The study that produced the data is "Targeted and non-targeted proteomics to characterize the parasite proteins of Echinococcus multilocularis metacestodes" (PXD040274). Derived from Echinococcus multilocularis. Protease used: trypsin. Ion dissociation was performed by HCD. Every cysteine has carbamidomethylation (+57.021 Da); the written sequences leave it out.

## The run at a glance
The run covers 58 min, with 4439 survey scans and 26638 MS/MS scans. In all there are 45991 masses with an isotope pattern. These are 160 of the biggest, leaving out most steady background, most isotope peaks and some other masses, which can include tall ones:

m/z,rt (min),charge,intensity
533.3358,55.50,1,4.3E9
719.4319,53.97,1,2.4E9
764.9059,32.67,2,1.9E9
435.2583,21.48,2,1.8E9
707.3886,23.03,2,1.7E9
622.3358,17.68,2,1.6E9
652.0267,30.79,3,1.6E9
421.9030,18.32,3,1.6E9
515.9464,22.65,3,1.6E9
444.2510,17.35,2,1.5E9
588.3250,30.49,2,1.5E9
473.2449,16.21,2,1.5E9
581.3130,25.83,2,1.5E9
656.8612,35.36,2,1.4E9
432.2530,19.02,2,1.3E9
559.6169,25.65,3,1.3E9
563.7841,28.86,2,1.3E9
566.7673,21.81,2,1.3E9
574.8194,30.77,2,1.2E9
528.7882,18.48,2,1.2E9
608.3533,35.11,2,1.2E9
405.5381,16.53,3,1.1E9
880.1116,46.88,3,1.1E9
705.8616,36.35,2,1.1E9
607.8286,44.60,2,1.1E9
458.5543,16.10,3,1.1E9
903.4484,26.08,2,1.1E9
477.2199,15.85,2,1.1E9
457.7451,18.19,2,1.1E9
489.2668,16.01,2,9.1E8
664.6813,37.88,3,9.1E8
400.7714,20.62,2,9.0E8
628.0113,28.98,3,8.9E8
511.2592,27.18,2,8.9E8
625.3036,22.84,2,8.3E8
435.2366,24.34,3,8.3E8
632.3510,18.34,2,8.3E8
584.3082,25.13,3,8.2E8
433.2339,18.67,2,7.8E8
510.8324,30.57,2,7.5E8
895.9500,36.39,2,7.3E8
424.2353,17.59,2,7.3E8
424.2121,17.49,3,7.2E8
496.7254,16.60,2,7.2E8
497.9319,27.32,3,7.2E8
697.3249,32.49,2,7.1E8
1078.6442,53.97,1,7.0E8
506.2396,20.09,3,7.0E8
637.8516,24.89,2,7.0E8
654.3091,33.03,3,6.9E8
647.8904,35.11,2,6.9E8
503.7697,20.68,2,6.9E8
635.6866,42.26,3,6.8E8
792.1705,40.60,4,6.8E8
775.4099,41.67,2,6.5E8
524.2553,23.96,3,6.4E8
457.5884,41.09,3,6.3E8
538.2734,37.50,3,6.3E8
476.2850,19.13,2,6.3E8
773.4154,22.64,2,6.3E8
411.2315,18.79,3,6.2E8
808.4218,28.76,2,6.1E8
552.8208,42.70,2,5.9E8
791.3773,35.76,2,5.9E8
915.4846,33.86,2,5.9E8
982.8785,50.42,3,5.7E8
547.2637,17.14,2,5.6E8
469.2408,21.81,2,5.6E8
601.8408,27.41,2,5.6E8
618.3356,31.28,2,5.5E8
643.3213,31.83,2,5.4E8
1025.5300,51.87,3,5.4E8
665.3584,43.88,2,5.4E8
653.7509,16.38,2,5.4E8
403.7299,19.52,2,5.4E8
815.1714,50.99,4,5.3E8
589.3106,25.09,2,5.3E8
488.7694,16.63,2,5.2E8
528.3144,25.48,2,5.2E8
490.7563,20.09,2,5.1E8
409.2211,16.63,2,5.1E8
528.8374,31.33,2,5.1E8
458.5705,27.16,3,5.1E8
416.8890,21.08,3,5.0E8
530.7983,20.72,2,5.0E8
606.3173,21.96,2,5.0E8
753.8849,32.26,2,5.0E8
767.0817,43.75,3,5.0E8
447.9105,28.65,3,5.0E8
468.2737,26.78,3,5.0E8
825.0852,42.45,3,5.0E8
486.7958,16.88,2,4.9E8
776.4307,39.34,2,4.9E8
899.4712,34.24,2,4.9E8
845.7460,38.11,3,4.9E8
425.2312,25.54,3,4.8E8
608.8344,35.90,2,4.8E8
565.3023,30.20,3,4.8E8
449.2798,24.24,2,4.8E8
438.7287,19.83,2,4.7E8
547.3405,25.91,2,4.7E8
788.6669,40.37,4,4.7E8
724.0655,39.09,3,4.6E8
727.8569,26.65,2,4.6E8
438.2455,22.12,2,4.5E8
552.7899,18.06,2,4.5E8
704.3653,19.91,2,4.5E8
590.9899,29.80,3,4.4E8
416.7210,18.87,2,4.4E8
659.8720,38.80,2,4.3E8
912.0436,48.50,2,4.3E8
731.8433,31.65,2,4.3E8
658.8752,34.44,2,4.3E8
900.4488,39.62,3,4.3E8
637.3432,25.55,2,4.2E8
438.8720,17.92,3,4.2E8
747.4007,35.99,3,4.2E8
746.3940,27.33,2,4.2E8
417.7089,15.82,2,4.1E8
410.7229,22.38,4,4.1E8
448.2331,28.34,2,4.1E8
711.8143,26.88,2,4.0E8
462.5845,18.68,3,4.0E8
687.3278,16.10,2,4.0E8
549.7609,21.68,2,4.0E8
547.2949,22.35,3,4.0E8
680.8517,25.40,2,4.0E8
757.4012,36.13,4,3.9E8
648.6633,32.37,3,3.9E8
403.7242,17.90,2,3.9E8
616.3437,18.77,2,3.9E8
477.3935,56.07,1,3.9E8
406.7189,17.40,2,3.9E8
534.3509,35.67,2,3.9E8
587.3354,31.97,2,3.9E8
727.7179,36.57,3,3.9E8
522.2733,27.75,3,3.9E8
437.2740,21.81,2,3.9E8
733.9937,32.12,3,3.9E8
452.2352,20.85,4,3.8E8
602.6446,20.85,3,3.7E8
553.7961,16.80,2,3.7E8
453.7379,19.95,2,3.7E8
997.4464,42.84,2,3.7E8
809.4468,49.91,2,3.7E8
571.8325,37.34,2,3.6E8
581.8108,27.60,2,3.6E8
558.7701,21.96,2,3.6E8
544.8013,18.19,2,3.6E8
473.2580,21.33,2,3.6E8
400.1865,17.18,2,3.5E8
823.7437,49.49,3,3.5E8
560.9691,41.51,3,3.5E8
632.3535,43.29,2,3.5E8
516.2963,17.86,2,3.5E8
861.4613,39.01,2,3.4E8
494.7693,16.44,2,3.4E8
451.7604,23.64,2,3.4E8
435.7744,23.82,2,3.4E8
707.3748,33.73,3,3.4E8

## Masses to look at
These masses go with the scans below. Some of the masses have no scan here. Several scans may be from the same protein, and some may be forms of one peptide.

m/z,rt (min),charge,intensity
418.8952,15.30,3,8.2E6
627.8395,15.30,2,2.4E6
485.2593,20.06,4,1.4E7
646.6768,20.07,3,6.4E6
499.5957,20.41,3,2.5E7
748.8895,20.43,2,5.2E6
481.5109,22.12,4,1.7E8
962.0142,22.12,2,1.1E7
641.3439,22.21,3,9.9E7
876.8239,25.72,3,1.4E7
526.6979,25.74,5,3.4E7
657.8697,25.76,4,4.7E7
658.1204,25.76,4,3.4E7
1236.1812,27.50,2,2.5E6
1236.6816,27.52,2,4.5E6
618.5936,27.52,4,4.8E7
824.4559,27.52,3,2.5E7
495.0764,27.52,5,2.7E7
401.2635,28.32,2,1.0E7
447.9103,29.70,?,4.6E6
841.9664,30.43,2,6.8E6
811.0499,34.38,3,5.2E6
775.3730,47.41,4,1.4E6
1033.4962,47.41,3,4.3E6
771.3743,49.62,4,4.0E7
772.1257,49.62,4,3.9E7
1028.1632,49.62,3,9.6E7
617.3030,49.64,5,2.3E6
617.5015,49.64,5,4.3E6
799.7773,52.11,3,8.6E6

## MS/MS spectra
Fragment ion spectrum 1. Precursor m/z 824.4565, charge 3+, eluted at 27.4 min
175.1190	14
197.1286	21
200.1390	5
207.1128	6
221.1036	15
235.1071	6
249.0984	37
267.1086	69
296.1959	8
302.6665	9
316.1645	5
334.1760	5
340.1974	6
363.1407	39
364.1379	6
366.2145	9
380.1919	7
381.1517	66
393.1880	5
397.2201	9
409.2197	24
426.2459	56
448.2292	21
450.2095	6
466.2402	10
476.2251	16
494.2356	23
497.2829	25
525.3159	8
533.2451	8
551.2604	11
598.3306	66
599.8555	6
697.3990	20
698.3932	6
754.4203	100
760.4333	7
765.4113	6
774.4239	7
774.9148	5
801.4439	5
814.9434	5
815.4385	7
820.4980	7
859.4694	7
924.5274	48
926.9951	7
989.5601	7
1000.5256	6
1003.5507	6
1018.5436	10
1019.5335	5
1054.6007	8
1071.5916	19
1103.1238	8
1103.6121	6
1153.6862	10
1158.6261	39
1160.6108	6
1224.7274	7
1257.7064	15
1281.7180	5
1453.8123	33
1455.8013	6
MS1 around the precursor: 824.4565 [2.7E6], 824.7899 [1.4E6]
Ion assignments: 175.12 = y(1) +R | 426.25 = y(4) +PPG | 497.28 = y(5) +A | 598.33 = y(6) +T | 697.40 = y(7) +V | 754.42 = y(8) +G | 924.53 = y(10) +VA | 1071.59 = y(11) +F | 1158.63 = y(12) +S | 1453.81 = y(15) +PVV | 989.56 = y(20)^2 | 1103.12 = y(22)^2 +NI | 267.11 = b(2) +EH | 381.15 = b(3) +N | 494.24 = b(4) +I | 551.26 = b(5) +G | 1018.54 = b(9) | 774.42 = b(14)^2 | 859.47 = b(16)^2 +VA | 409.22 = y(4)-NH3 | 340.20 = y(7)-H2O^2 | 249.10 = b(2)-H2O | 363.14 = b(3)-H2O | 476.23 = b(4)-H2O | 533.25 = b(5)-H2O | 1000.53 = b(9)-H2O | 765.41 = b(14)-H2O^2 | 814.94 = b(15)-H2O^2 | 815.44 = b(15)-NH3^2 | 466.24 = a(4) | 197.13 = internal-PV | 207.11 = internal-SF-CO | 235.11 = internal-SF | 296.20 = internal-PVV | 316.16 = internal-VSF-H2O | 334.18 = internal-VSF | 397.22 = internal-GPNK
Assignment: EHNIGPNKKPVVSFVAGVTAPPGR (prob. 99%)

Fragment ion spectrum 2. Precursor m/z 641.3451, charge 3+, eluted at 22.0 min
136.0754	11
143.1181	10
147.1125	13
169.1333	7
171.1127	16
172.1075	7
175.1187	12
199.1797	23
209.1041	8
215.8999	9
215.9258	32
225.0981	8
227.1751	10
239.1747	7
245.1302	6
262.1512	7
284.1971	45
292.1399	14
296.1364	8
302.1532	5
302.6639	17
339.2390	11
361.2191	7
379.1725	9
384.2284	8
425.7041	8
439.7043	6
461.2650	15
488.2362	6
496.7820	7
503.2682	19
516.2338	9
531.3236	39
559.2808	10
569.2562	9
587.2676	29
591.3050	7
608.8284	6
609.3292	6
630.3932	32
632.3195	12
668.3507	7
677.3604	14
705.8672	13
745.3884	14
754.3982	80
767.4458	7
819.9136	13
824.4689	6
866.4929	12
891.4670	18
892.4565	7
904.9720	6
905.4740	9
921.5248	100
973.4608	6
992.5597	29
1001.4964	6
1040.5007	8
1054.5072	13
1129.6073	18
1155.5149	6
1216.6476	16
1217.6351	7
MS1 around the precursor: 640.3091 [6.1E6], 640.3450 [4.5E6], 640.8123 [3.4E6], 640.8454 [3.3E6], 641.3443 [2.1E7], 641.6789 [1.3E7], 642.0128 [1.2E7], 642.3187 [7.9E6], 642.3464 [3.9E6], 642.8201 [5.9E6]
Ion assignments: 175.12 = y(1) +R | 262.15 = y(2) +S | 361.22 = y(3) +V | 531.32 = y(5) +GI | 630.39 = y(6) +V | 767.45 = y(7) +H | 384.23 = y(7)^2 | 824.47 = y(8) +G | 921.52 = y(9) +P | 461.27 = y(9)^2 | 992.56 = y(10) +A | 496.78 = y(10)^2 | 1129.61 = y(11) +H | 1216.65 = y(12) +S | 608.83 = y(12)^2 | 677.36 = y(13)^2 +H | 705.87 = y(14)^2 +G | 754.40 = y(15)^2 +P | 819.91 = y(16)^2 +M | 904.97 = y(18)^2 +GI | 171.11 = b(2) +IG | 284.20 = b(3) +I | 1001.50 = b(10) | 172.11 = y(3)-H2O^2 | 668.35 = y(13)-H2O^2 | 745.39 = y(15)-H2O^2 | 143.12 = a(2) | 209.10 = internal-HA | 225.10 = internal-HS | 245.13 = internal-IM | 292.14 = internal-PGH | 296.14 = internal-SHA | 302.15 = internal-GIM | 379.17 = internal-PGHS | 516.23 = internal-PGHSH | 587.27 = internal-PGHSHA | 609.33 = y(12)^2 isotope | 905.47 = y(18)^2 isotope
Assignment: IGIMPGHSHAPGHVGIVSR (prob. 99%)

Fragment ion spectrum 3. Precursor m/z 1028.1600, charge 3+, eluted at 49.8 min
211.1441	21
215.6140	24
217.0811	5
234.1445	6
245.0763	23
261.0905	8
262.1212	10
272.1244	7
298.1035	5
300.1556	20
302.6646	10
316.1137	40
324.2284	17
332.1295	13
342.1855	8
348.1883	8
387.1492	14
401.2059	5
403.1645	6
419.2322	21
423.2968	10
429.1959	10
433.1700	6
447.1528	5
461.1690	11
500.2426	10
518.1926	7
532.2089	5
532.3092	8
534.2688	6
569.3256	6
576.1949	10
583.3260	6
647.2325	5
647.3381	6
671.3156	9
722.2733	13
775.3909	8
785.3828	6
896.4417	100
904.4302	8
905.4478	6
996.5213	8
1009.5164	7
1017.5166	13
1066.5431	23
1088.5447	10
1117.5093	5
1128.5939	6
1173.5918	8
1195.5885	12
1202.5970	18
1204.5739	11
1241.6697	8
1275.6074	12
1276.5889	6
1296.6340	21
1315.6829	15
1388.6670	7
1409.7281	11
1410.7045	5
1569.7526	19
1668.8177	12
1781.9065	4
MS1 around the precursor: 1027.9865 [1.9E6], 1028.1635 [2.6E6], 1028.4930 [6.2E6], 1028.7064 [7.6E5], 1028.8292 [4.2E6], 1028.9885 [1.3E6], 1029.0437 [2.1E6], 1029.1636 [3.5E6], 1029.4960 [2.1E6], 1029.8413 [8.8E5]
Ion assignments: 534.27 = y(4) | 896.44 = y(7) +PQH | 1009.52 = y(8) +I | 1066.54 = y(9) +G | 1195.59 = y(10) +E | 1296.63 = y(11) +T | 1409.73 = y(12) +I | 1569.75 = y(13) +C | 785.38 = y(13)^2 | 1668.82 = y(14) +V | 1781.91 = y(15) +I | 996.52 = y(17)^2 +PL | 300.16 = b(3) +AID | 429.20 = b(4) +E | 500.24 = b(5) +A | 401.21 = a(4) | 298.10 = internal-DEA-H2O | 316.11 = internal-DEA | 324.23 = internal-PLI | 332.13 = internal-EAM | 342.19 = internal-MPL | 403.16 = internal-AMEA | 423.30 = internal-PLIV | 447.15 = internal-DEAM | 461.17 = internal-EAME | 583.33 = internal-PLIVC
Assignment: AIDEAMEAEMPLIVCITEGIPQHDMIR (prob. 99%)

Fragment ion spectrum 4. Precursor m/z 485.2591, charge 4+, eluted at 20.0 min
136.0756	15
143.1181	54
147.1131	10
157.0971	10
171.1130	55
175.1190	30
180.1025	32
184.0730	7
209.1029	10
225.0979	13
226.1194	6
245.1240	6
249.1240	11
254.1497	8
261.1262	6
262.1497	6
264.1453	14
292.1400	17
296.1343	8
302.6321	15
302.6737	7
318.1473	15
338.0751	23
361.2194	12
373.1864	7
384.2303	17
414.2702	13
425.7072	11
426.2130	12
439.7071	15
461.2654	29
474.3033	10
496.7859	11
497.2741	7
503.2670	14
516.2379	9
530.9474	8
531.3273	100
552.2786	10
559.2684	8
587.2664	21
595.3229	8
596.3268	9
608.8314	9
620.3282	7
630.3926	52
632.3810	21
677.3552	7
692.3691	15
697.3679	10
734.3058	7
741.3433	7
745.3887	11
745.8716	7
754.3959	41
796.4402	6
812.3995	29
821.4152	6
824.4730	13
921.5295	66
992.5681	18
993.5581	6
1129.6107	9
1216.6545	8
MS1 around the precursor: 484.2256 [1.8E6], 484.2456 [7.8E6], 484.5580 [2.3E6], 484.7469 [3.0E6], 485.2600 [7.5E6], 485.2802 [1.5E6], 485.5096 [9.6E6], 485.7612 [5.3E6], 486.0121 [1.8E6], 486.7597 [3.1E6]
Compared with scan 2, this peptide measures about 15.99 Da heavier. Shared peaks include scan 2's y(9), y(9)^2, y(10), y(10)^2, y(12), y(12)^2, y(13)^2 and y(15)^2.
Ion assignments: 175.12 = y(1) +R | 262.15 = y(2) +S | 361.22 = y(3) +V | 474.30 = y(4) +I | 531.33 = y(5) +G | 630.39 = y(6) +V | 384.23 = y(7)^2 +H | 824.47 = y(8) +G | 921.53 = y(9) +P | 461.27 = y(9)^2 | 992.57 = y(10) +A | 496.79 = y(10)^2 | 1216.65 = y(12) +SH | 608.83 = y(12)^2 | 677.36 = y(13)^2 +H | 754.40 = y(15)^2 +PG | 503.27 = y(15)^3 | 552.28 = y(16)^3 +M[+15.9949] | 171.11 = b(2) +IG | 245.12 = y(2)-NH3 | 745.39 = y(15)-H2O^2 | 143.12 = a(2) | 157.10 = internal-VG | 209.10 = internal-HA | 225.10 = internal-HS | 226.12 = internal-APG | 261.13 = internal-IM[+15.9949] | 292.14 = internal-PGH | 296.13 = internal-SHA | 318.15 = internal-GIM[+15.9949] | 587.27 = internal-PGHSHA
Assignment: IGIM[+15.9949]PGHSHAPGHVGIVSR (prob. 99%)

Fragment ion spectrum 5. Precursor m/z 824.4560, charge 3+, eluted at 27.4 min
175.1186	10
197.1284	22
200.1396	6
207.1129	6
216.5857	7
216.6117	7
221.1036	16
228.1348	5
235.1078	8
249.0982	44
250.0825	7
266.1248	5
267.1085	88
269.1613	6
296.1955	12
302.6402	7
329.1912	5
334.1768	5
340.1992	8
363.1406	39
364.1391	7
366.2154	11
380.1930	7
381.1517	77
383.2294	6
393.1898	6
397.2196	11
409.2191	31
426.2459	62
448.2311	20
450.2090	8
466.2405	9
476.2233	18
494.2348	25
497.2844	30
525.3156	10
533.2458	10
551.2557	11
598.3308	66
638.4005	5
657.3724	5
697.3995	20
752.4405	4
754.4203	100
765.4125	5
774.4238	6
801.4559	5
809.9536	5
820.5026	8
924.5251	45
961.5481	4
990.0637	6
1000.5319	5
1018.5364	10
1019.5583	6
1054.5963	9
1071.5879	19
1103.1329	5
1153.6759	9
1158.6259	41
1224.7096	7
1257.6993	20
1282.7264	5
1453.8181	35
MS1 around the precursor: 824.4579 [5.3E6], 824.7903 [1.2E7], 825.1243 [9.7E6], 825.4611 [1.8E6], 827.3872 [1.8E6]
Same precursor as scan 1 and at about the same time. The peaks in common include that scan's y(6), y(7), y(8), y(10), y(11), y(12), y(15) and y(22)^2.
Ion assignments: 175.12 = y(1) +R | 329.19 = y(3) +PG | 426.25 = y(4) +P | 497.28 = y(5) +A | 598.33 = y(6) +T | 697.40 = y(7) +V | 754.42 = y(8) +G | 924.53 = y(10) +VA | 1071.59 = y(11) +F | 1158.63 = y(12) +S | 1257.70 = y(13) +V | 1453.82 = y(15) +PV | 1103.13 = y(22)^2 | 267.11 = b(2) +EH | 381.15 = b(3) +N | 494.23 = b(4) +I | 551.26 = b(5) +G | 1018.54 = b(9) | 657.37 = b(12)^2 +PVV | 774.42 = b(14)^2 +SF | 409.22 = y(4)-NH3 | 340.20 = y(7)-H2O^2 | 249.10 = b(2)-H2O | 363.14 = b(3)-H2O | 476.22 = b(4)-H2O | 533.25 = b(5)-H2O | 1000.53 = b(9)-H2O | 765.41 = b(14)-H2O^2 | 466.24 = a(4) | 197.13 = internal-PV | 200.14 = internal-NI-CO | 207.11 = internal-SF-CO | 228.13 = internal-NI | 235.11 = internal-SF | 296.20 = internal-PVV | 334.18 = internal-VSF | 383.23 = internal-PVVS | 397.22 = internal-GPNK
Assignment: EHNIGPNKKPVVSFVAGVTAPPGR (prob. 99%)

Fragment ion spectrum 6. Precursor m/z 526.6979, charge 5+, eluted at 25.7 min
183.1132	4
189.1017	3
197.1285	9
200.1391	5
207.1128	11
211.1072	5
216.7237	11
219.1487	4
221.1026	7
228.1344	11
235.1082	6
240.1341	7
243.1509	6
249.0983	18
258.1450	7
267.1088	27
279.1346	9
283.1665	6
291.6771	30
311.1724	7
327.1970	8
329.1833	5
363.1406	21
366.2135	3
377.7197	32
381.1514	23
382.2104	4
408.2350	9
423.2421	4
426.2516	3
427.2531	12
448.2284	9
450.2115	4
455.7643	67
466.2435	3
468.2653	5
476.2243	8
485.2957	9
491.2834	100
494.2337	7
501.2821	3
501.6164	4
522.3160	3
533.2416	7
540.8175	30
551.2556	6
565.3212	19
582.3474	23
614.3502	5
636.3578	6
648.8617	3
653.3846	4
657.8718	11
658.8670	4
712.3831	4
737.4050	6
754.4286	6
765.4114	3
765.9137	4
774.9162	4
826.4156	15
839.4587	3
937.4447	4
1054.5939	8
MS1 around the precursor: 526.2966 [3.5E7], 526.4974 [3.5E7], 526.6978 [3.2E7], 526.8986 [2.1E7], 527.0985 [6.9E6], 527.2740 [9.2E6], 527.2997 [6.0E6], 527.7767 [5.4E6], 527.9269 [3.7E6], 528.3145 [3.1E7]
Ion assignments: 485.30 = y(4) | 243.15 = y(4)^2 | 582.35 = y(5) +P | 291.68 = y(5)^2 | 653.38 = y(6) +A | 327.20 = y(6)^2 | 754.43 = y(7) +T | 377.72 = y(7)^2 | 427.25 = y(8)^2 +V | 455.76 = y(9)^2 +G | 491.28 = y(10)^2 +A | 540.82 = y(11)^2 +V | 614.35 = y(12)^2 +F | 657.87 = y(13)^2 +S | 267.11 = b(2) +EH | 381.15 = b(3) +N | 494.23 = b(4) +I | 551.26 = b(5) +G | 468.27 = y(4)-NH3 | 565.32 = y(5)-NH3 | 283.17 = y(5)-NH3^2 | 636.36 = y(6)-NH3 | 737.41 = y(7)-NH3 | 249.10 = b(2)-H2O | 363.14 = b(3)-H2O | 476.22 = b(4)-H2O | 533.24 = b(5)-H2O | 648.86 = b(12)-NH3^2 | 765.41 = b(14)-H2O^2 | 765.91 = b(14)-NH3^2 | 466.24 = a(4) | 197.13 = internal-PV | 200.14 = internal-NI-CO | 207.11 = internal-SF-CO | 228.13 = internal-NI | 235.11 = internal-SF | 240.13 = internal-GVT-H2O | 258.15 = internal-GVT | 329.18 = internal-AGVT | 382.21 = internal-NIGP | 408.24 = internal-PPGR
Assignment: EHNIGPNKKPVVSFVAGVTAPPGRR isolated at M+2 (prob. 95%)

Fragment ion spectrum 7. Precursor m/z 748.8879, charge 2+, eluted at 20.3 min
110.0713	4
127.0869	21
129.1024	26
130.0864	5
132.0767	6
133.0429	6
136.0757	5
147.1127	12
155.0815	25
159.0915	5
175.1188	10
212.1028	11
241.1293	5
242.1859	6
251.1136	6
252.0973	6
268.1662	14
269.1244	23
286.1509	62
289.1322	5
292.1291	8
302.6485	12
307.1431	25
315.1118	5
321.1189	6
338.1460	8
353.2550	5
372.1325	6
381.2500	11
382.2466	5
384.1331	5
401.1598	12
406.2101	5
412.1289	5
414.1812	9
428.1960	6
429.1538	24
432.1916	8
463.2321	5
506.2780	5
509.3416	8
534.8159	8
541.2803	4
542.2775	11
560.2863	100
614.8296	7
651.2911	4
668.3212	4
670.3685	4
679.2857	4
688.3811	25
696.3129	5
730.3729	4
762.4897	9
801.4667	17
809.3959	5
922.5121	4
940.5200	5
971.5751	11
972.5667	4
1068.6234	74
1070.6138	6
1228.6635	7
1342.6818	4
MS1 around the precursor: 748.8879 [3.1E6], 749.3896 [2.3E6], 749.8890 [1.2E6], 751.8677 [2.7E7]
Ion assignments: 147.11 = y(1) +K | 307.14 = y(2) +C | 406.21 = y(3) +V | 463.23 = y(4) +G | 560.29 = y(5) +P | 688.38 = y(6) +K | 801.47 = y(7) +I | 971.58 = y(9) +GI | 1068.62 = y(10) +P | 534.82 = y(10)^2 | 1228.66 = y(11) +C | 614.83 = y(11)^2 | 155.08 = b(2) +GP | 269.12 = b(3) +N | 429.15 = b(4) +C | 696.31 = b(7) +PGI | 809.40 = b(8) +I | 129.10 = y(1)-H2O | 130.09 = y(1)-NH3 | 289.13 = y(2)-H2O | 251.11 = b(3)-H2O | 252.10 = b(3)-NH3 | 412.13 = b(4)-NH3 | 679.29 = b(7)-NH3 | 127.09 = a(2) | 241.13 = a(3) | 401.16 = a(4) | 668.32 = a(7) | 212.10 = internal-PN | 242.19 = internal-IK | 268.17 = internal-PGI | 315.11 = internal-CPG | 372.13 = internal-PNC | 381.25 = internal-PGII | 382.25 = internal-KPGV | 414.18 = internal-PGVC | 428.20 = internal-CPGI | 509.34 = internal-PGIIK | 133.04 = imm(C(cam))
Assignment: GPNCPGIIKPGVCK (prob. 99%)

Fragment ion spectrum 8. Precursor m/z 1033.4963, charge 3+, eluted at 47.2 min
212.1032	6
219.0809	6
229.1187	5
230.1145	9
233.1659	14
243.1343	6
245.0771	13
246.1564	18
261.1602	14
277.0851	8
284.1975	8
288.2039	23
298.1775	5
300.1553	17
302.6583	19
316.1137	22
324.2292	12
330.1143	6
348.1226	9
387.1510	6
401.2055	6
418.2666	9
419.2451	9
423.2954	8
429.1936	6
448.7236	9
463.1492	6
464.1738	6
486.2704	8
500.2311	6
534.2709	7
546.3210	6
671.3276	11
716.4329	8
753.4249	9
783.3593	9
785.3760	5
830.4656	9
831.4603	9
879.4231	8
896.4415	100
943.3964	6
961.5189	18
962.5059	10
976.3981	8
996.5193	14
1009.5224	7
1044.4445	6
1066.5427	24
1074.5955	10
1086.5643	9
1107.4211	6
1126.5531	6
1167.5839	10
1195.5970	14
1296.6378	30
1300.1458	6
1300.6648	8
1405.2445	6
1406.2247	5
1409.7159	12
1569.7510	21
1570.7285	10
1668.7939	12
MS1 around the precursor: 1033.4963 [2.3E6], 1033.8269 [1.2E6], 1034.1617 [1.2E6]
Compared with scan 3, this peptide measures about 16.01 Da heavier. The peaks in common include scan 3's y(9), y(10), y(11), y(12), y(13), y(13)^2, y(14) and y(17)^2.
Ion assignments: 288.20 = y(2) +IR | 419.25 = y(3) +M | 534.27 = y(4) +D | 671.33 = y(5) +H | 896.44 = y(7) +PQ | 448.72 = y(7)^2 | 1009.52 = y(8) +I | 1066.54 = y(9) +G | 1195.60 = y(10) +E | 1296.64 = y(11) +T | 1409.72 = y(12) +I | 1569.75 = y(13) +C | 785.38 = y(13)^2 | 1668.79 = y(14) +V | 996.52 = y(17)^2 +PLI | 1126.55 = y(19)^2 +EM | 300.16 = b(3) +AID | 429.19 = b(4) +E | 500.23 = b(5) +A | 976.40 = b(9) | 1107.42 = b(10) +M | 879.42 = y(7)-NH3 | 401.21 = a(4) | 219.08 = internal-AM[+15.9949] | 229.12 = internal-ID | 245.08 = internal-DE | 277.09 = internal-M[+15.9949]E | 316.11 = internal-DEA | 324.23 = internal-PLI | 348.12 = internal-EAM[+15.9949] | 423.30 = internal-PLIV | 463.15 = internal-DEAM[+15.9949] | 486.27 = internal-LIVC
Assignment: AIDEAM[+15.9949]EAEMPLIVCITEGIPQHDMIR (prob. 95%)
Apparently also in the isolation window: FIINEQMKYPAASGELTQLMNGIQTAVK (3+, m/z 1032.54): 261.16 = b(2) | 418.27 = y(4) | 546.32 = y(5) | 716.43 = y(7) | 1074.60 = y(10) | 1167.58 = b(9)

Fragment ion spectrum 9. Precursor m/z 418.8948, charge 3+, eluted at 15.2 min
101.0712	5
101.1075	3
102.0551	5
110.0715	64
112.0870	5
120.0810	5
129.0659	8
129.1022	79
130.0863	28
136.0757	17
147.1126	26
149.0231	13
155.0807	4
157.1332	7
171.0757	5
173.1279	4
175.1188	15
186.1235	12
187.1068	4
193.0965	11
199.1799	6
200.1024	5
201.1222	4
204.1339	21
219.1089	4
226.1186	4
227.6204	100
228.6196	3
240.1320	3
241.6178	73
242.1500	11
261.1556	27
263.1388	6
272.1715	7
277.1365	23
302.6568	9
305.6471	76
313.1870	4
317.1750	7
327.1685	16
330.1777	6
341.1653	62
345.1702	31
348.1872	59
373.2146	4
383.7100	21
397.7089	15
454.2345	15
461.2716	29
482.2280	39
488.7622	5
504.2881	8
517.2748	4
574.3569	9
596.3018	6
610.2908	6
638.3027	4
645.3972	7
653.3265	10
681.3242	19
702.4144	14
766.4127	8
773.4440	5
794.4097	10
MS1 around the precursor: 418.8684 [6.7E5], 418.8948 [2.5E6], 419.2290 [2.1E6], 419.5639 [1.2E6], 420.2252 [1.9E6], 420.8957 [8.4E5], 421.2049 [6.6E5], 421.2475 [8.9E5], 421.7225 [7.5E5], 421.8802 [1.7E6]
Ion assignments: 147.11 = y(1) +K | 204.13 = y(2) +G | 261.16 = y(3) +G | 348.19 = y(4) +S | 461.27 = y(5) +I | 574.36 = y(6) +I | 645.40 = y(7) +A | 702.41 = y(8) +G | 773.44 = y(9) +A | 345.17 = b(3) +RMG | 482.23 = b(4) +H | 241.62 = b(4)^2 | 277.14 = b(5)^2 +A | 610.29 = b(6) +G | 305.65 = b(6)^2 | 681.32 = b(7) +A | 341.17 = b(7)^2 | 794.41 = b(8) +I | 397.71 = b(8)^2 | 129.10 = y(1)-H2O | 130.09 = y(1)-NH3 | 186.12 = y(2)-H2O | 187.11 = y(2)-NH3 | 330.18 = y(4)-H2O | 488.76 = b(10)-H2O^2 | 517.27 = b(11)-H2O^2 | 317.18 = a(3) | 454.23 = a(4) | 653.33 = a(7) | 766.41 = a(8) | 101.07 = internal-AG-CO | 129.07 = internal-AG | 173.13 = internal-IS-CO | 200.10 = internal-AGA | 201.12 = internal-IS | 242.15 = internal-GAI | 313.19 = internal-AGAI | 101.11 = imm(K) | 110.07 = imm(H) | 112.09 = imm(R-NH3)
Assignment: RMGHAGAIISGGK (prob. 99%)

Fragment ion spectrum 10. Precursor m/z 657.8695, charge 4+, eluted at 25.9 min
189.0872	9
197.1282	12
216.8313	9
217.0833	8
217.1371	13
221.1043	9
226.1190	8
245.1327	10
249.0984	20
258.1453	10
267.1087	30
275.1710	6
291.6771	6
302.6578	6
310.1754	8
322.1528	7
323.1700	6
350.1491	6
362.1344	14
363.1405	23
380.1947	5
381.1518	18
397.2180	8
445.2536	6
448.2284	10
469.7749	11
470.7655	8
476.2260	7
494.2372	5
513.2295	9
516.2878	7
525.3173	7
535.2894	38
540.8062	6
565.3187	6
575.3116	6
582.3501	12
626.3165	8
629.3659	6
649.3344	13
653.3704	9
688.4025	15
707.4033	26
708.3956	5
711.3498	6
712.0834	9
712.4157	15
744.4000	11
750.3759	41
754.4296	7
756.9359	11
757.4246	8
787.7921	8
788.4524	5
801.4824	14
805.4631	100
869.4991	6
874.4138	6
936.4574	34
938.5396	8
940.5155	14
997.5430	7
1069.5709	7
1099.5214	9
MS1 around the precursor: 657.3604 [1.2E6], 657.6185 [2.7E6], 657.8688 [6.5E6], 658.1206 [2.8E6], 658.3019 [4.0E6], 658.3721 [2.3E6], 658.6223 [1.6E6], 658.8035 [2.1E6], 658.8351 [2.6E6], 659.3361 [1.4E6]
Ion assignments: 582.35 = y(5) | 291.68 = y(5)^2 | 754.43 = y(7) +TA | 707.40 = y(14)^2 | 756.94 = y(15)^2 +V | 805.46 = y(16)^2 +P | 869.50 = y(17)^2 +K | 712.08 = y(21)^3 | 787.79 = y(23)^3 +NI | 267.11 = b(2) +EH | 381.15 = b(3) +N | 494.24 = b(4) +I | 565.32 = y(5)-NH3 | 249.10 = b(2)-H2O | 363.14 = b(3)-H2O | 476.23 = b(4)-H2O | 653.37 = precursor-NH3^4 | 258.15 = internal-GVT | 323.17 = internal-APPG | 397.22 = internal-GPNK | 629.37 = internal-PVVSFV | 712.42 = y(21)^3 isotope
Assignment: EHNIGPNKKPVVSFVAGVTAPPGRR isolated at M+1 (prob. 90%)

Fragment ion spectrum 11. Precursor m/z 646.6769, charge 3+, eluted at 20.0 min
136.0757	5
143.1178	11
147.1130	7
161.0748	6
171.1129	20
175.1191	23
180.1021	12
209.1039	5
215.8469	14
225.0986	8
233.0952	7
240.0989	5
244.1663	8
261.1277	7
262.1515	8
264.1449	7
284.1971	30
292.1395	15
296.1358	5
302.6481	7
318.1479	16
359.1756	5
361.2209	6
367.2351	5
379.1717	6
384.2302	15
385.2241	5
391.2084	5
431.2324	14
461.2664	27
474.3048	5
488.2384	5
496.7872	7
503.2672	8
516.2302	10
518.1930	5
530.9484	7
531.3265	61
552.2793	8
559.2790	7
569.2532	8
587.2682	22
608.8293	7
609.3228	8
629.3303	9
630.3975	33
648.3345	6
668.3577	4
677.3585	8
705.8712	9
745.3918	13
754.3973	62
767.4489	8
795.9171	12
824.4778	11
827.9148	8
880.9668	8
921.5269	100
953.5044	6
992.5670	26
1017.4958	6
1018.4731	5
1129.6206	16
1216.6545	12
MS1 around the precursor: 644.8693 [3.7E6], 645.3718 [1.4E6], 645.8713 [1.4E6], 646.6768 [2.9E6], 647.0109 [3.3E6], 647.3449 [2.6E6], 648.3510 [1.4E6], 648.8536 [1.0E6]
Same neutral mass as scan 4, at another charge and at about the same time. The peaks in common include scan 4's y(9)^2, y(10), y(10)^2, y(12), y(12)^2, y(13)^2, y(15)^2 and y(16)^3.
Ion assignments: 175.12 = y(1) +R | 262.15 = y(2) +S | 361.22 = y(3) +V | 474.30 = y(4) +I | 531.33 = y(5) +G | 630.40 = y(6) +V | 767.45 = y(7) +H | 384.23 = y(7)^2 | 824.48 = y(8) +G | 921.53 = y(9) +P | 461.27 = y(9)^2 | 992.57 = y(10) +A | 496.79 = y(10)^2 | 1129.62 = y(11) +H | 1216.65 = y(12) +S | 608.83 = y(12)^2 | 677.36 = y(13)^2 +H | 705.87 = y(14)^2 +G | 754.40 = y(15)^2 +P | 827.91 = y(16)^2 +M[+15.9949] | 552.28 = y(16)^3 | 171.11 = b(2) +IG | 284.20 = b(3) +I | 431.23 = b(4) +M[+15.9949] | 1017.50 = b(10) | 668.36 = y(13)-H2O^2 | 745.39 = y(15)-H2O^2 | 795.92 = y(16)-CH4SO^2 | 367.24 = b(4)-CH4SO | 143.12 = a(2) | 209.10 = internal-HA | 225.10 = internal-HS | 261.13 = internal-IM[+15.9949] | 292.14 = internal-PGH | 296.14 = internal-SHA | 318.15 = internal-GIM[+15.9949] | 379.17 = internal-PGHS | 391.21 = internal-PGHV | 516.23 = internal-PGHSH | 587.27 = internal-PGHSHA
Assignment: IGIM[+15.9949]PGHSHAPGHVGIVSR (prob. 99%)

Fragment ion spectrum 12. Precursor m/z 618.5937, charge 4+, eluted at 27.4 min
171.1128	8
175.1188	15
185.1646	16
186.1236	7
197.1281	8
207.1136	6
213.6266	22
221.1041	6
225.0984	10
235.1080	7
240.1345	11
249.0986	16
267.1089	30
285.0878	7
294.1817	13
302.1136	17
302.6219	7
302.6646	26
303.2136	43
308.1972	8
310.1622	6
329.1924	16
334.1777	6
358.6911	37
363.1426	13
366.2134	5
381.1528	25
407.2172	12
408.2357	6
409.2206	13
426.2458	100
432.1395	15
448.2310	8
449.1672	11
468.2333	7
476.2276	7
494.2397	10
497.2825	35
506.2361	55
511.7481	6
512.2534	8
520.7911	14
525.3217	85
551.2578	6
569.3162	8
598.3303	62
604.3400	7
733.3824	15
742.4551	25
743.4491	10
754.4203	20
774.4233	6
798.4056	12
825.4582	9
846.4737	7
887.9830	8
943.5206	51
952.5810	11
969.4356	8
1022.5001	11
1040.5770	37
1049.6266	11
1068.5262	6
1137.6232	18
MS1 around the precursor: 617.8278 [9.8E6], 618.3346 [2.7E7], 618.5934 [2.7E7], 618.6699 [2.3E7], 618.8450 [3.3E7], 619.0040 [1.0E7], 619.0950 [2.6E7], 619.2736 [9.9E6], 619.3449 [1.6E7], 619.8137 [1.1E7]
Same neutral mass as scan 5, in a different charge state and at about the same time. Shared peaks include that scan's b(5), b(14)^2, y(1), y(3), y(4), y(5), y(6) and y(8).
Ion assignments: 175.12 = y(1) +R | 329.19 = y(3) +PG | 426.25 = y(4) +P | 213.63 = y(4)^2 | 497.28 = y(5) +A | 598.33 = y(6) +T | 754.42 = y(8) +GV | 825.46 = y(9) +A | 267.11 = b(2) +EH | 381.15 = b(3) +N | 494.24 = b(4) +I | 551.26 = b(5) +G | 774.42 = b(14)^2 | 887.98 = b(17)^2 +VAG | 408.24 = y(4)-H2O | 409.22 = y(4)-NH3 | 249.10 = b(2)-H2O | 363.14 = b(3)-H2O | 476.23 = b(4)-H2O | 334.18 = internal-VSF
Assignment: EHNIGPNKKPVVSFVAGVTAPPGR (prob. 99%)
Apparently also in the isolation window: RAYDIPPPPLEVSDKR (3+, m/z 618.34): 303.21 = y(2) | 506.24 = b(4) | 604.34 = y(5) | 733.38 = y(6) | 846.47 = y(7) | 943.52 = y(8) | 1040.58 = y(9) | 1137.62 = y(10)

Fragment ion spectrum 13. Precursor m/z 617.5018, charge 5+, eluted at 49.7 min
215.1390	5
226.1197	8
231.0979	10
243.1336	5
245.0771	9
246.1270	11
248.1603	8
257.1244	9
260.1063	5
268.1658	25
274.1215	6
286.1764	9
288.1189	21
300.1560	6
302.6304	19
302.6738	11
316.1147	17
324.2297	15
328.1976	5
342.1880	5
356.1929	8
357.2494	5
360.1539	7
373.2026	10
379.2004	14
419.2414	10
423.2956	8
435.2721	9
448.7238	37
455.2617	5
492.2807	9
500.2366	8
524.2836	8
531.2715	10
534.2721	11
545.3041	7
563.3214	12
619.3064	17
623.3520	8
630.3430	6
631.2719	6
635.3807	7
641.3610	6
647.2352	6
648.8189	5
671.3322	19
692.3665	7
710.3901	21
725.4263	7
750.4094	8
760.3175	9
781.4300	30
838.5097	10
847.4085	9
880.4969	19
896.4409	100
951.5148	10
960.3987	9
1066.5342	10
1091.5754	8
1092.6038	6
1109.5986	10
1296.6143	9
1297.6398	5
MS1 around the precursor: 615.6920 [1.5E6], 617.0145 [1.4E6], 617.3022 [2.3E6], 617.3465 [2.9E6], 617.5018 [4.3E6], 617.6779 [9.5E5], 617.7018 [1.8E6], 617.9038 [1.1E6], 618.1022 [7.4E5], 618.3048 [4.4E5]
Ion assignments: 419.24 = y(3) +MIR | 534.27 = y(4) +D | 671.33 = y(5) +H | 896.44 = y(7) +PQ | 448.72 = y(7)^2 | 1066.53 = y(9) +GI | 356.19 = y(9)^3 | 1296.61 = y(11) +TE | 648.82 = y(11)^2 | 300.16 = b(3) +AID | 500.24 = b(5) +EA | 631.27 = b(6) +M | 760.32 = b(7) +E | 960.40 = b(9) +AE | 268.17 = internal-GIP | 288.12 = internal-TEG | 316.11 = internal-DEA | 324.23 = internal-PLI | 423.30 = internal-PLIV
Assignment: AIDEAMEAEMPLIVCITEGIPQHDMIR isolated at M+1 (prob. 90%)

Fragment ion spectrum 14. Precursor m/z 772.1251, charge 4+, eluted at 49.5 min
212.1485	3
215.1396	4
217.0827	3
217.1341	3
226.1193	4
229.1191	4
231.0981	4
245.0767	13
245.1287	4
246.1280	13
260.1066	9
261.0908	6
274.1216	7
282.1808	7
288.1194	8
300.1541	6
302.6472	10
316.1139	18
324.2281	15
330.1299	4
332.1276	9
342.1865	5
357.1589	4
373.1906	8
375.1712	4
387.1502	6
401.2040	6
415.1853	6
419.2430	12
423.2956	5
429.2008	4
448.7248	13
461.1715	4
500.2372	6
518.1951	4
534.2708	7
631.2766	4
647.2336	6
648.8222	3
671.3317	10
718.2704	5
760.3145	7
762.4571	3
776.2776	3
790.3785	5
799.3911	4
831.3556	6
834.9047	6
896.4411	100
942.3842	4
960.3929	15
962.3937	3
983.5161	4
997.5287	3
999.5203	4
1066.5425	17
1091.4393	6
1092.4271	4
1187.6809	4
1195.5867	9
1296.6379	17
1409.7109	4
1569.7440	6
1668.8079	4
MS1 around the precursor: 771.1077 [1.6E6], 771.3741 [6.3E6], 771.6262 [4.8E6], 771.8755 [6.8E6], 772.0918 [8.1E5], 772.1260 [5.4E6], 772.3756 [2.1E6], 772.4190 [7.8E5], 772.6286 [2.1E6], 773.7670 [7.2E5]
Ion assignments: 419.24 = y(3) +MIR | 534.27 = y(4) +D | 671.33 = y(5) +H | 799.39 = y(6) +Q | 896.44 = y(7) +P | 448.72 = y(7)^2 | 1066.54 = y(9) +GI | 1195.59 = y(10) +E | 1296.64 = y(11) +T | 648.82 = y(11)^2 | 1409.71 = y(12) +I | 1569.74 = y(13) +C | 1668.81 = y(14) +V | 834.90 = y(14)^2 | 300.15 = b(3) +AID | 429.20 = b(4) +E | 500.24 = b(5) +A | 631.28 = b(6) +M | 760.31 = b(7) +E | 831.36 = b(8) +A | 960.39 = b(9) +E | 1091.44 = b(10) +M | 942.38 = b(9)-H2O | 401.20 = a(4) | 215.14 = internal-IT | 217.08 = internal-DE-CO | 226.12 = internal-PQ | 229.12 = internal-ID | 231.10 = internal-TE | 245.08 = internal-DE | 246.13 = internal-CI-CO | 260.11 = internal-VC | 261.09 = internal-ME | 274.12 = internal-CI | 288.12 = internal-TEG | 316.11 = internal-DEA | 324.23 = internal-PLI | 330.13 = internal-EAE | 332.13 = internal-EAM | 342.19 = internal-MPL | 357.16 = internal-CIT-H2O | 373.19 = internal-IVC | 375.17 = internal-CIT | 423.30 = internal-PLIV | 461.17 = internal-EAME
Assignment: AIDEAMEAEMPLIVCITEGIPQHDMIR isolated at M+3 (prob. 99%)

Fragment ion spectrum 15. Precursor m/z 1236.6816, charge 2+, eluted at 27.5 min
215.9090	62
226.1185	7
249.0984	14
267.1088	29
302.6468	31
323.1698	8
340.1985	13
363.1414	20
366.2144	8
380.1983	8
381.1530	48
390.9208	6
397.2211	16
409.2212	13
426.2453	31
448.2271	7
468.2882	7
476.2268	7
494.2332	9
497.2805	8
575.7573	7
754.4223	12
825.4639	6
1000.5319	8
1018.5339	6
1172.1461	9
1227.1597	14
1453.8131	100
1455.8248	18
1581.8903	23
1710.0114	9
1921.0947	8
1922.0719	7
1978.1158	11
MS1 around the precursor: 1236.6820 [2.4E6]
Ion assignments: 426.25 = y(4) | 497.28 = y(5) +A | 754.42 = y(8) +GVT | 825.46 = y(9) +A | 1453.81 = y(15) | 1581.89 = y(16) +K | 1710.01 = y(17) +K | 1921.09 = y(19) +PN | 1978.12 = y(20) +G | 267.11 = b(2) +EH | 381.15 = b(3) +N | 494.23 = b(4) +I | 1018.53 = b(9) | 409.22 = y(4)-NH3 | 249.10 = b(2)-H2O | 363.14 = b(3)-H2O | 476.23 = b(4)-H2O | 1000.53 = b(9)-H2O | 1227.16 = precursor-H2O^2 | 323.17 = internal-APPG | 340.20 = internal-PNK | 397.22 = internal-GPNK | 468.29 = internal-PNKK
Assignment: EHNIGPNKKPVVSFVAGVTAPPGR isolated at M+1 (prob. 90%)

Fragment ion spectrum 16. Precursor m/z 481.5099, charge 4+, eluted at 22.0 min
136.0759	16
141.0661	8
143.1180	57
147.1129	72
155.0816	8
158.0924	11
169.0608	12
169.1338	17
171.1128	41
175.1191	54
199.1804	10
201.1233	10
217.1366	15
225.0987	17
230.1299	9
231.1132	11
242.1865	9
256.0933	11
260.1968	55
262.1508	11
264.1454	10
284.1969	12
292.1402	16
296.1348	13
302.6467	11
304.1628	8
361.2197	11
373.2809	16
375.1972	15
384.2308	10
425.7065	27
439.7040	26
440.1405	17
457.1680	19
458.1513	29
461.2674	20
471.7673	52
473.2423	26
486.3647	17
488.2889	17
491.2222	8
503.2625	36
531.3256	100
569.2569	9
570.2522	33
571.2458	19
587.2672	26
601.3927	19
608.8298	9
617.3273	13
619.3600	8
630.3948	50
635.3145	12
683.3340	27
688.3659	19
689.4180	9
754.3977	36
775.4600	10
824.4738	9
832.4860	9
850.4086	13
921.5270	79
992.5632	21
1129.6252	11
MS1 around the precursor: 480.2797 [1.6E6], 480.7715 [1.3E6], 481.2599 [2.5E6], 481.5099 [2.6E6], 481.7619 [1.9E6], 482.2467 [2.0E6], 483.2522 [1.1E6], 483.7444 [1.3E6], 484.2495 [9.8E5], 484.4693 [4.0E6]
Ion assignments: 175.12 = y(1) +R | 262.15 = y(2) +S | 361.22 = y(3) +V | 531.33 = y(5) +GI | 630.39 = y(6) +V | 384.23 = y(7)^2 +H | 824.47 = y(8) +G | 921.53 = y(9) +P | 461.27 = y(9)^2 | 992.56 = y(10) +A | 1129.63 = y(11) +H | 608.83 = y(12)^2 +S | 754.40 = y(15)^2 +PGH | 503.26 = y(15)^3 | 171.11 = b(2) +IG | 284.20 = b(3) +I | 158.09 = y(1)-NH3 | 688.37 = b(7)-H2O | 143.12 = a(2) | 155.08 = internal-PG | 225.10 = internal-HS | 292.14 = internal-PGH | 296.13 = internal-SHA | 587.27 = internal-PGHSHA
Assignment: IGIMPGHSHAPGHVGIVSR isolated at M+1 (prob. 99%)

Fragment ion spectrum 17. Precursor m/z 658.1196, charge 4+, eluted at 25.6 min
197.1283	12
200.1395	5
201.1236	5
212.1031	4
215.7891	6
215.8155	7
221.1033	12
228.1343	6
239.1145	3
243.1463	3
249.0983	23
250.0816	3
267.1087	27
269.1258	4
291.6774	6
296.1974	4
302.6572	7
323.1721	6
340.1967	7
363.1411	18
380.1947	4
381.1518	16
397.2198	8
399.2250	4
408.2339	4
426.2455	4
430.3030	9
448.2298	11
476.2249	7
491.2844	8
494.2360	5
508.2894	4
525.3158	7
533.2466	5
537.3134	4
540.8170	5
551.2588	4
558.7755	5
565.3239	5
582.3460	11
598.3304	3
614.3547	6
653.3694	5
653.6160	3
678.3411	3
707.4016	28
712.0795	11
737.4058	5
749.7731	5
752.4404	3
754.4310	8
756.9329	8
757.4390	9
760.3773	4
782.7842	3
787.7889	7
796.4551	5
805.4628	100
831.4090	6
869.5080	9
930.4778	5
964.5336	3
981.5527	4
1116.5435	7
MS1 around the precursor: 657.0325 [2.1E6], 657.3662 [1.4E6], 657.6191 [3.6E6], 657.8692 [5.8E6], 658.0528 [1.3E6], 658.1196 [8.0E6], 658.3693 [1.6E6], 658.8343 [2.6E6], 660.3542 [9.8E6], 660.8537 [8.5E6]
Ion assignments: 582.35 = y(5) | 291.68 = y(5)^2 | 754.43 = y(7) +TA | 981.55 = y(10) +AGV | 491.28 = y(10)^2 | 540.82 = y(11)^2 +V | 614.35 = y(12)^2 +F | 707.40 = y(14)^2 +VS | 756.93 = y(15)^2 +V | 805.46 = y(16)^2 +P | 537.31 = y(16)^3 | 869.51 = y(17)^2 +K | 712.08 = y(21)^3 | 749.77 = y(22)^3 +I | 787.79 = y(23)^3 +N | 267.11 = b(2) +EH | 381.15 = b(3) +N | 494.24 = b(4) +I | 551.26 = b(5) +G | 565.32 = y(5)-NH3 | 737.41 = y(7)-NH3 | 964.53 = y(10)-NH3 | 796.46 = y(16)-H2O^2 | 249.10 = b(2)-H2O | 363.14 = b(3)-H2O | 476.22 = b(4)-H2O | 533.25 = b(5)-H2O | 239.11 = a(2) | 197.13 = internal-PV | 200.14 = internal-NI-CO | 201.12 = internal-VT | 212.10 = internal-PN | 228.13 = internal-NI | 243.15 = internal-NK | 269.13 = internal-GPN | 296.20 = internal-PVV | 323.17 = internal-APPG | 340.20 = internal-PNK | 397.22 = internal-GPNK | 408.23 = internal-PPGR | 757.44 = y(15)^2 isotope
Assignment: EHNIGPNKKPVVSFVAGVTAPPGRR isolated at M+2 (prob. 95%)

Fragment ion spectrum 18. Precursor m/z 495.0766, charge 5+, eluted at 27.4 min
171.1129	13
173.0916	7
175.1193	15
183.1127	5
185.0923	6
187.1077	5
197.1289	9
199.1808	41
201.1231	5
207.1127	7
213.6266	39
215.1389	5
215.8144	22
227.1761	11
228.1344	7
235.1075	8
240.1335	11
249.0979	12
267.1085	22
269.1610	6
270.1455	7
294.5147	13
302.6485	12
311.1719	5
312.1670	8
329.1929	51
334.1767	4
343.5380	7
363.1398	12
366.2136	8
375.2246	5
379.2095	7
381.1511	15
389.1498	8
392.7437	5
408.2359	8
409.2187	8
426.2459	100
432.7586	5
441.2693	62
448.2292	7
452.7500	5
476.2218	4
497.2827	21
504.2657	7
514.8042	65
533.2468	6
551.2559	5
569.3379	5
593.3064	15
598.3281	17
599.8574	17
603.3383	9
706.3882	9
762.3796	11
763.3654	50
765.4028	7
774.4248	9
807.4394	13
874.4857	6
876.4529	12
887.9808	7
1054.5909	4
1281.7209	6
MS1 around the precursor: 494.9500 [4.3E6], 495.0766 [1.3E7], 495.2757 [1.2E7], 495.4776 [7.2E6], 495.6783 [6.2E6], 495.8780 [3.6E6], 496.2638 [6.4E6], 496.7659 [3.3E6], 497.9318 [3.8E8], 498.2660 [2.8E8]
The same neutral mass as scan 5, at another charge and at about the same time. Shared peaks include that scan's b(3), b(5), b(14)^2, y(1), y(3), y(4), y(5) and y(6).
Ion assignments: 175.12 = y(1) +R | 329.19 = y(3) +PG | 426.25 = y(4) +P | 213.63 = y(4)^2 | 497.28 = y(5) +A | 598.33 = y(6) +T | 267.11 = b(2) +EH | 381.15 = b(3) +N | 551.26 = b(5) +IG | 774.42 = b(14)^2 | 887.98 = b(17)^2 +VAG | 312.17 = y(3)-NH3 | 408.24 = y(4)-H2O | 409.22 = y(4)-NH3 | 807.44 = y(9)-H2O | 249.10 = b(2)-H2O | 363.14 = b(3)-H2O | 476.22 = b(4)-H2O | 533.25 = b(5)-H2O | 171.11 = internal-IG | 173.09 = internal-TA | 183.11 = internal-VT-H2O | 187.11 = internal-VS | 197.13 = internal-PV | 201.12 = internal-VT | 207.11 = internal-SF-CO | 228.13 = internal-NI | 235.11 = internal-SF | 270.15 = internal-TAP | 334.18 = internal-VSF
Assignment: EHNIGPNKKPVVSFVAGVTAPPGR (prob. 90%)
Apparently also in the isolation window: LLCVEIDK (2+, m/z 495.27): 227.18 = b(2) | 375.22 = y(3) | 504.27 = y(4) | 603.34 = y(5) | 763.37 = y(6) | 876.45 = y(7)

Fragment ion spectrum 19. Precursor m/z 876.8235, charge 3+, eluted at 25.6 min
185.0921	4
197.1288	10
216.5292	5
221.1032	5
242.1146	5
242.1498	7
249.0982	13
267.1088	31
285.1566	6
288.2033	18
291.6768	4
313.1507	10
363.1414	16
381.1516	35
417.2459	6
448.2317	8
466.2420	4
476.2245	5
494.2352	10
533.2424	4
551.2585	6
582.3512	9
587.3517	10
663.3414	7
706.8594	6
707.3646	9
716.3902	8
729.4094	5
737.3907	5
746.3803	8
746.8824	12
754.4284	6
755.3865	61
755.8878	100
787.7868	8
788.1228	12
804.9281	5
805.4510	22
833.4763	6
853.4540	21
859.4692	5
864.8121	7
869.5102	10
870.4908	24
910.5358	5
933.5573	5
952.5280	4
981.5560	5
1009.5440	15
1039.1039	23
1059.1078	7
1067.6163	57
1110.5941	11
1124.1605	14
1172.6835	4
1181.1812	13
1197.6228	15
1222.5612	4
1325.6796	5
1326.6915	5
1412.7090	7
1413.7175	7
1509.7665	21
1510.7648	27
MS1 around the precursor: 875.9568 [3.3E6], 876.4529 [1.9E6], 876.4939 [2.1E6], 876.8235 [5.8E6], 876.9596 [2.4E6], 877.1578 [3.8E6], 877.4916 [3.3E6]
Ion assignments: 582.35 = y(5) | 291.68 = y(5)^2 | 754.43 = y(7) +TA | 981.56 = y(10) +AGV | 869.51 = y(17)^2 | 933.56 = y(18)^2 +K | 1039.10 = y(20)^2 +PN | 1067.62 = y(21)^2 +G | 1124.16 = y(22)^2 +I | 1181.18 = y(23)^2 +N | 787.79 = y(23)^3 | 833.48 = y(24)^3 +H | 267.11 = b(2) +EH | 381.15 = b(3) +N | 494.24 = b(4) +I | 551.26 = b(5) +G | 859.47 = b(16)^2 | 1059.11 = y(21)-NH3^2 | 249.10 = b(2)-H2O | 363.14 = b(3)-H2O | 476.22 = b(4)-H2O | 533.24 = b(5)-H2O | 466.24 = a(4) | 870.49 = precursor-H2O^3 | 197.13 = internal-PV | 285.16 = internal-NIG | 788.12 = y(23)^3 isotope
Assignment: EHNIGPNKKPVVSFVAGVTAPPGRR isolated at M+1 (prob. 90%)

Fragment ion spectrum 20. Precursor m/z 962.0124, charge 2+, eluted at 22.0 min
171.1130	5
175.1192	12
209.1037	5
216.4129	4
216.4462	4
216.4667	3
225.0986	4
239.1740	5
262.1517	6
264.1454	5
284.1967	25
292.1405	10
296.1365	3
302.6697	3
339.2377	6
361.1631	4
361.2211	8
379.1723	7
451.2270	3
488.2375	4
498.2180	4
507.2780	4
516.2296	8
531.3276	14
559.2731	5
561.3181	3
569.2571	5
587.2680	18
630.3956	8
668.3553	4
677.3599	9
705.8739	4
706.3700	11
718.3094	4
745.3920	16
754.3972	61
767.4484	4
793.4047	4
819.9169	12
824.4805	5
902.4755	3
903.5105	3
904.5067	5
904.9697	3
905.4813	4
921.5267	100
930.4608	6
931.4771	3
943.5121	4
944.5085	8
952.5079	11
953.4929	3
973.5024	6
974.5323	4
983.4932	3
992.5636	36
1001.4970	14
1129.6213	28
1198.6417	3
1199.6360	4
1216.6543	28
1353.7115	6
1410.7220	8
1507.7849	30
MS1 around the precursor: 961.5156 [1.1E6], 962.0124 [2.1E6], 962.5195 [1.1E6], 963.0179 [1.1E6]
Ion assignments: 175.12 = y(1) +R | 262.15 = y(2) +S | 361.22 = y(3) +V | 531.33 = y(5) +GI | 630.40 = y(6) +V | 767.45 = y(7) +H | 824.48 = y(8) +G | 921.53 = y(9) +P | 992.56 = y(10) +A | 1129.62 = y(11) +H | 1216.65 = y(12) +S | 1353.71 = y(13) +H | 677.36 = y(13)^2 | 1410.72 = y(14) +G | 705.87 = y(14)^2 | 1507.78 = y(15) +P | 754.40 = y(15)^2 | 819.92 = y(16)^2 +M | 904.97 = y(18)^2 +GI | 171.11 = b(2) +IG | 284.20 = b(3) +I | 706.37 = b(7) | 793.40 = b(8) +S | 930.46 = b(9) +H | 1001.50 = b(10) +A | 903.51 = y(9)-H2O | 904.51 = y(9)-NH3 | 1198.64 = y(12)-H2O | 1199.64 = y(12)-NH3 | 668.36 = y(13)-H2O^2 | 745.39 = y(15)-H2O^2 | 983.49 = b(10)-H2O | 973.50 = a(10) | 952.51 = precursor-H2O^2 | 209.10 = internal-HA | 225.10 = internal-HS | 292.14 = internal-PGH | 296.14 = internal-SHA | 379.17 = internal-PGHS | 516.23 = internal-PGHSH | 561.32 = internal-PGHVGI | 587.27 = internal-PGHSHA
Assignment: IGIMPGHSHAPGHVGIVSR isolated at M+1 (prob. 99%)

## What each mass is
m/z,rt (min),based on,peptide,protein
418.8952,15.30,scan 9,RMGHAGAIISGGK,"Succinate--CoA ligase [ADP/GDP-forming] subunit alpha, mitochondrial (A0A068XYV5)"
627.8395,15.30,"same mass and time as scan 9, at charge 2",RMGHAGAIISGGK,"Succinate--CoA ligase [ADP/GDP-forming] subunit alpha, mitochondrial (A0A068XYV5)"
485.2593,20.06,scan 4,IGIM[+15.9949]PGHSHAPGHVGIVSR,"Succinate--CoA ligase [ADP/GDP-forming] subunit alpha, mitochondrial (A0A068XYV5)"
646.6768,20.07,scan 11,IGIM[+15.9949]PGHSHAPGHVGIVSR,"Succinate--CoA ligase [ADP/GDP-forming] subunit alpha, mitochondrial (A0A068XYV5)"
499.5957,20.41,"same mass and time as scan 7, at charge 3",GPNCPGIIKPGVCK,"Succinate--CoA ligase [ADP/GDP-forming] subunit alpha, mitochondrial (A0A068XYV5)"
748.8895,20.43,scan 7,GPNCPGIIKPGVCK,"Succinate--CoA ligase [ADP/GDP-forming] subunit alpha, mitochondrial (A0A068XYV5)"
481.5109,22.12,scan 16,IGIMPGHSHAPGHVGIVSR isolated at M+1,"Succinate--CoA ligase [ADP/GDP-forming] subunit alpha, mitochondrial (A0A068XYV5)"
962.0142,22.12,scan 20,IGIMPGHSHAPGHVGIVSR isolated at M+1,"Succinate--CoA ligase [ADP/GDP-forming] subunit alpha, mitochondrial (A0A068XYV5)"
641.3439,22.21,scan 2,IGIMPGHSHAPGHVGIVSR,"Succinate--CoA ligase [ADP/GDP-forming] subunit alpha, mitochondrial (A0A068XYV5)"
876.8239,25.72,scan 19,EHNIGPNKKPVVSFVAGVTAPPGRR isolated at M+1,"Succinate--CoA ligase [ADP/GDP-forming] subunit alpha, mitochondrial (A0A068XYV5)"
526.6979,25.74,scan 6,EHNIGPNKKPVVSFVAGVTAPPGRR isolated at M+2,"Succinate--CoA ligase [ADP/GDP-forming] subunit alpha, mitochondrial (A0A068XYV5)"
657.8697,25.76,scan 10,EHNIGPNKKPVVSFVAGVTAPPGRR isolated at M+1,"Succinate--CoA ligase [ADP/GDP-forming] subunit alpha, mitochondrial (A0A068XYV5)"
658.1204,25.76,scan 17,EHNIGPNKKPVVSFVAGVTAPPGRR isolated at M+2,"Succinate--CoA ligase [ADP/GDP-forming] subunit alpha, mitochondrial (A0A068XYV5)"
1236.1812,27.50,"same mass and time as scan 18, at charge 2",EHNIGPNKKPVVSFVAGVTAPPGR,"Succinate--CoA ligase [ADP/GDP-forming] subunit alpha, mitochondrial (A0A068XYV5)"
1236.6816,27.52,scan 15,EHNIGPNKKPVVSFVAGVTAPPGR isolated at M+1,"Succinate--CoA ligase [ADP/GDP-forming] subunit alpha, mitochondrial (A0A068XYV5)"
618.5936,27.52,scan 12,EHNIGPNKKPVVSFVAGVTAPPGR,"Succinate--CoA ligase [ADP/GDP-forming] subunit alpha, mitochondrial (A0A068XYV5)"
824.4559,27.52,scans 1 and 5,EHNIGPNKKPVVSFVAGVTAPPGR,"Succinate--CoA ligase [ADP/GDP-forming] subunit alpha, mitochondrial (A0A068XYV5)"
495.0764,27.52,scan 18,EHNIGPNKKPVVSFVAGVTAPPGR,"Succinate--CoA ligase [ADP/GDP-forming] subunit alpha, mitochondrial (A0A068XYV5)"
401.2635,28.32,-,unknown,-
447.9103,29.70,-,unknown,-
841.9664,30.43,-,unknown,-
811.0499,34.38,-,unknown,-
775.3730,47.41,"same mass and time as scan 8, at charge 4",AIDEAM[+15.9949]EAEMPLIVCITEGIPQHDMIR,"Succinate--CoA ligase [ADP/GDP-forming] subunit alpha, mitochondrial (A0A068XYV5)"
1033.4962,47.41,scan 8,AIDEAM[+15.9949]EAEMPLIVCITEGIPQHDMIR,"Succinate--CoA ligase [ADP/GDP-forming] subunit alpha, mitochondrial (A0A068XYV5)"
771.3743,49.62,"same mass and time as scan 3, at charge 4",AIDEAMEAEMPLIVCITEGIPQHDMIR,"Succinate--CoA ligase [ADP/GDP-forming] subunit alpha, mitochondrial (A0A068XYV5)"
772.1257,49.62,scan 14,AIDEAMEAEMPLIVCITEGIPQHDMIR isolated at M+3,"Succinate--CoA ligase [ADP/GDP-forming] subunit alpha, mitochondrial (A0A068XYV5)"
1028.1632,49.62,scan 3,AIDEAMEAEMPLIVCITEGIPQHDMIR,"Succinate--CoA ligase [ADP/GDP-forming] subunit alpha, mitochondrial (A0A068XYV5)"
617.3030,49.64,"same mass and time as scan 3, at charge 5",AIDEAMEAEMPLIVCITEGIPQHDMIR,"Succinate--CoA ligase [ADP/GDP-forming] subunit alpha, mitochondrial (A0A068XYV5)"
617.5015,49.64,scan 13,AIDEAMEAEMPLIVCITEGIPQHDMIR isolated at M+1,"Succinate--CoA ligase [ADP/GDP-forming] subunit alpha, mitochondrial (A0A068XYV5)"
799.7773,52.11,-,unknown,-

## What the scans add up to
- Scans 1, 2, 3, 4, 5, 6, 7, 8, 9, 10, 11, 12, 13, 14, 15, 16, 17, 18, 19 and 20: 6 peptides of Succinate--CoA ligase [ADP/GDP-forming] subunit alpha, mitochondrial (EmuJ_001199000, A0A068XYV5). These scans cover residues 107-133, 148-180 and 251-287 of its 356 residues.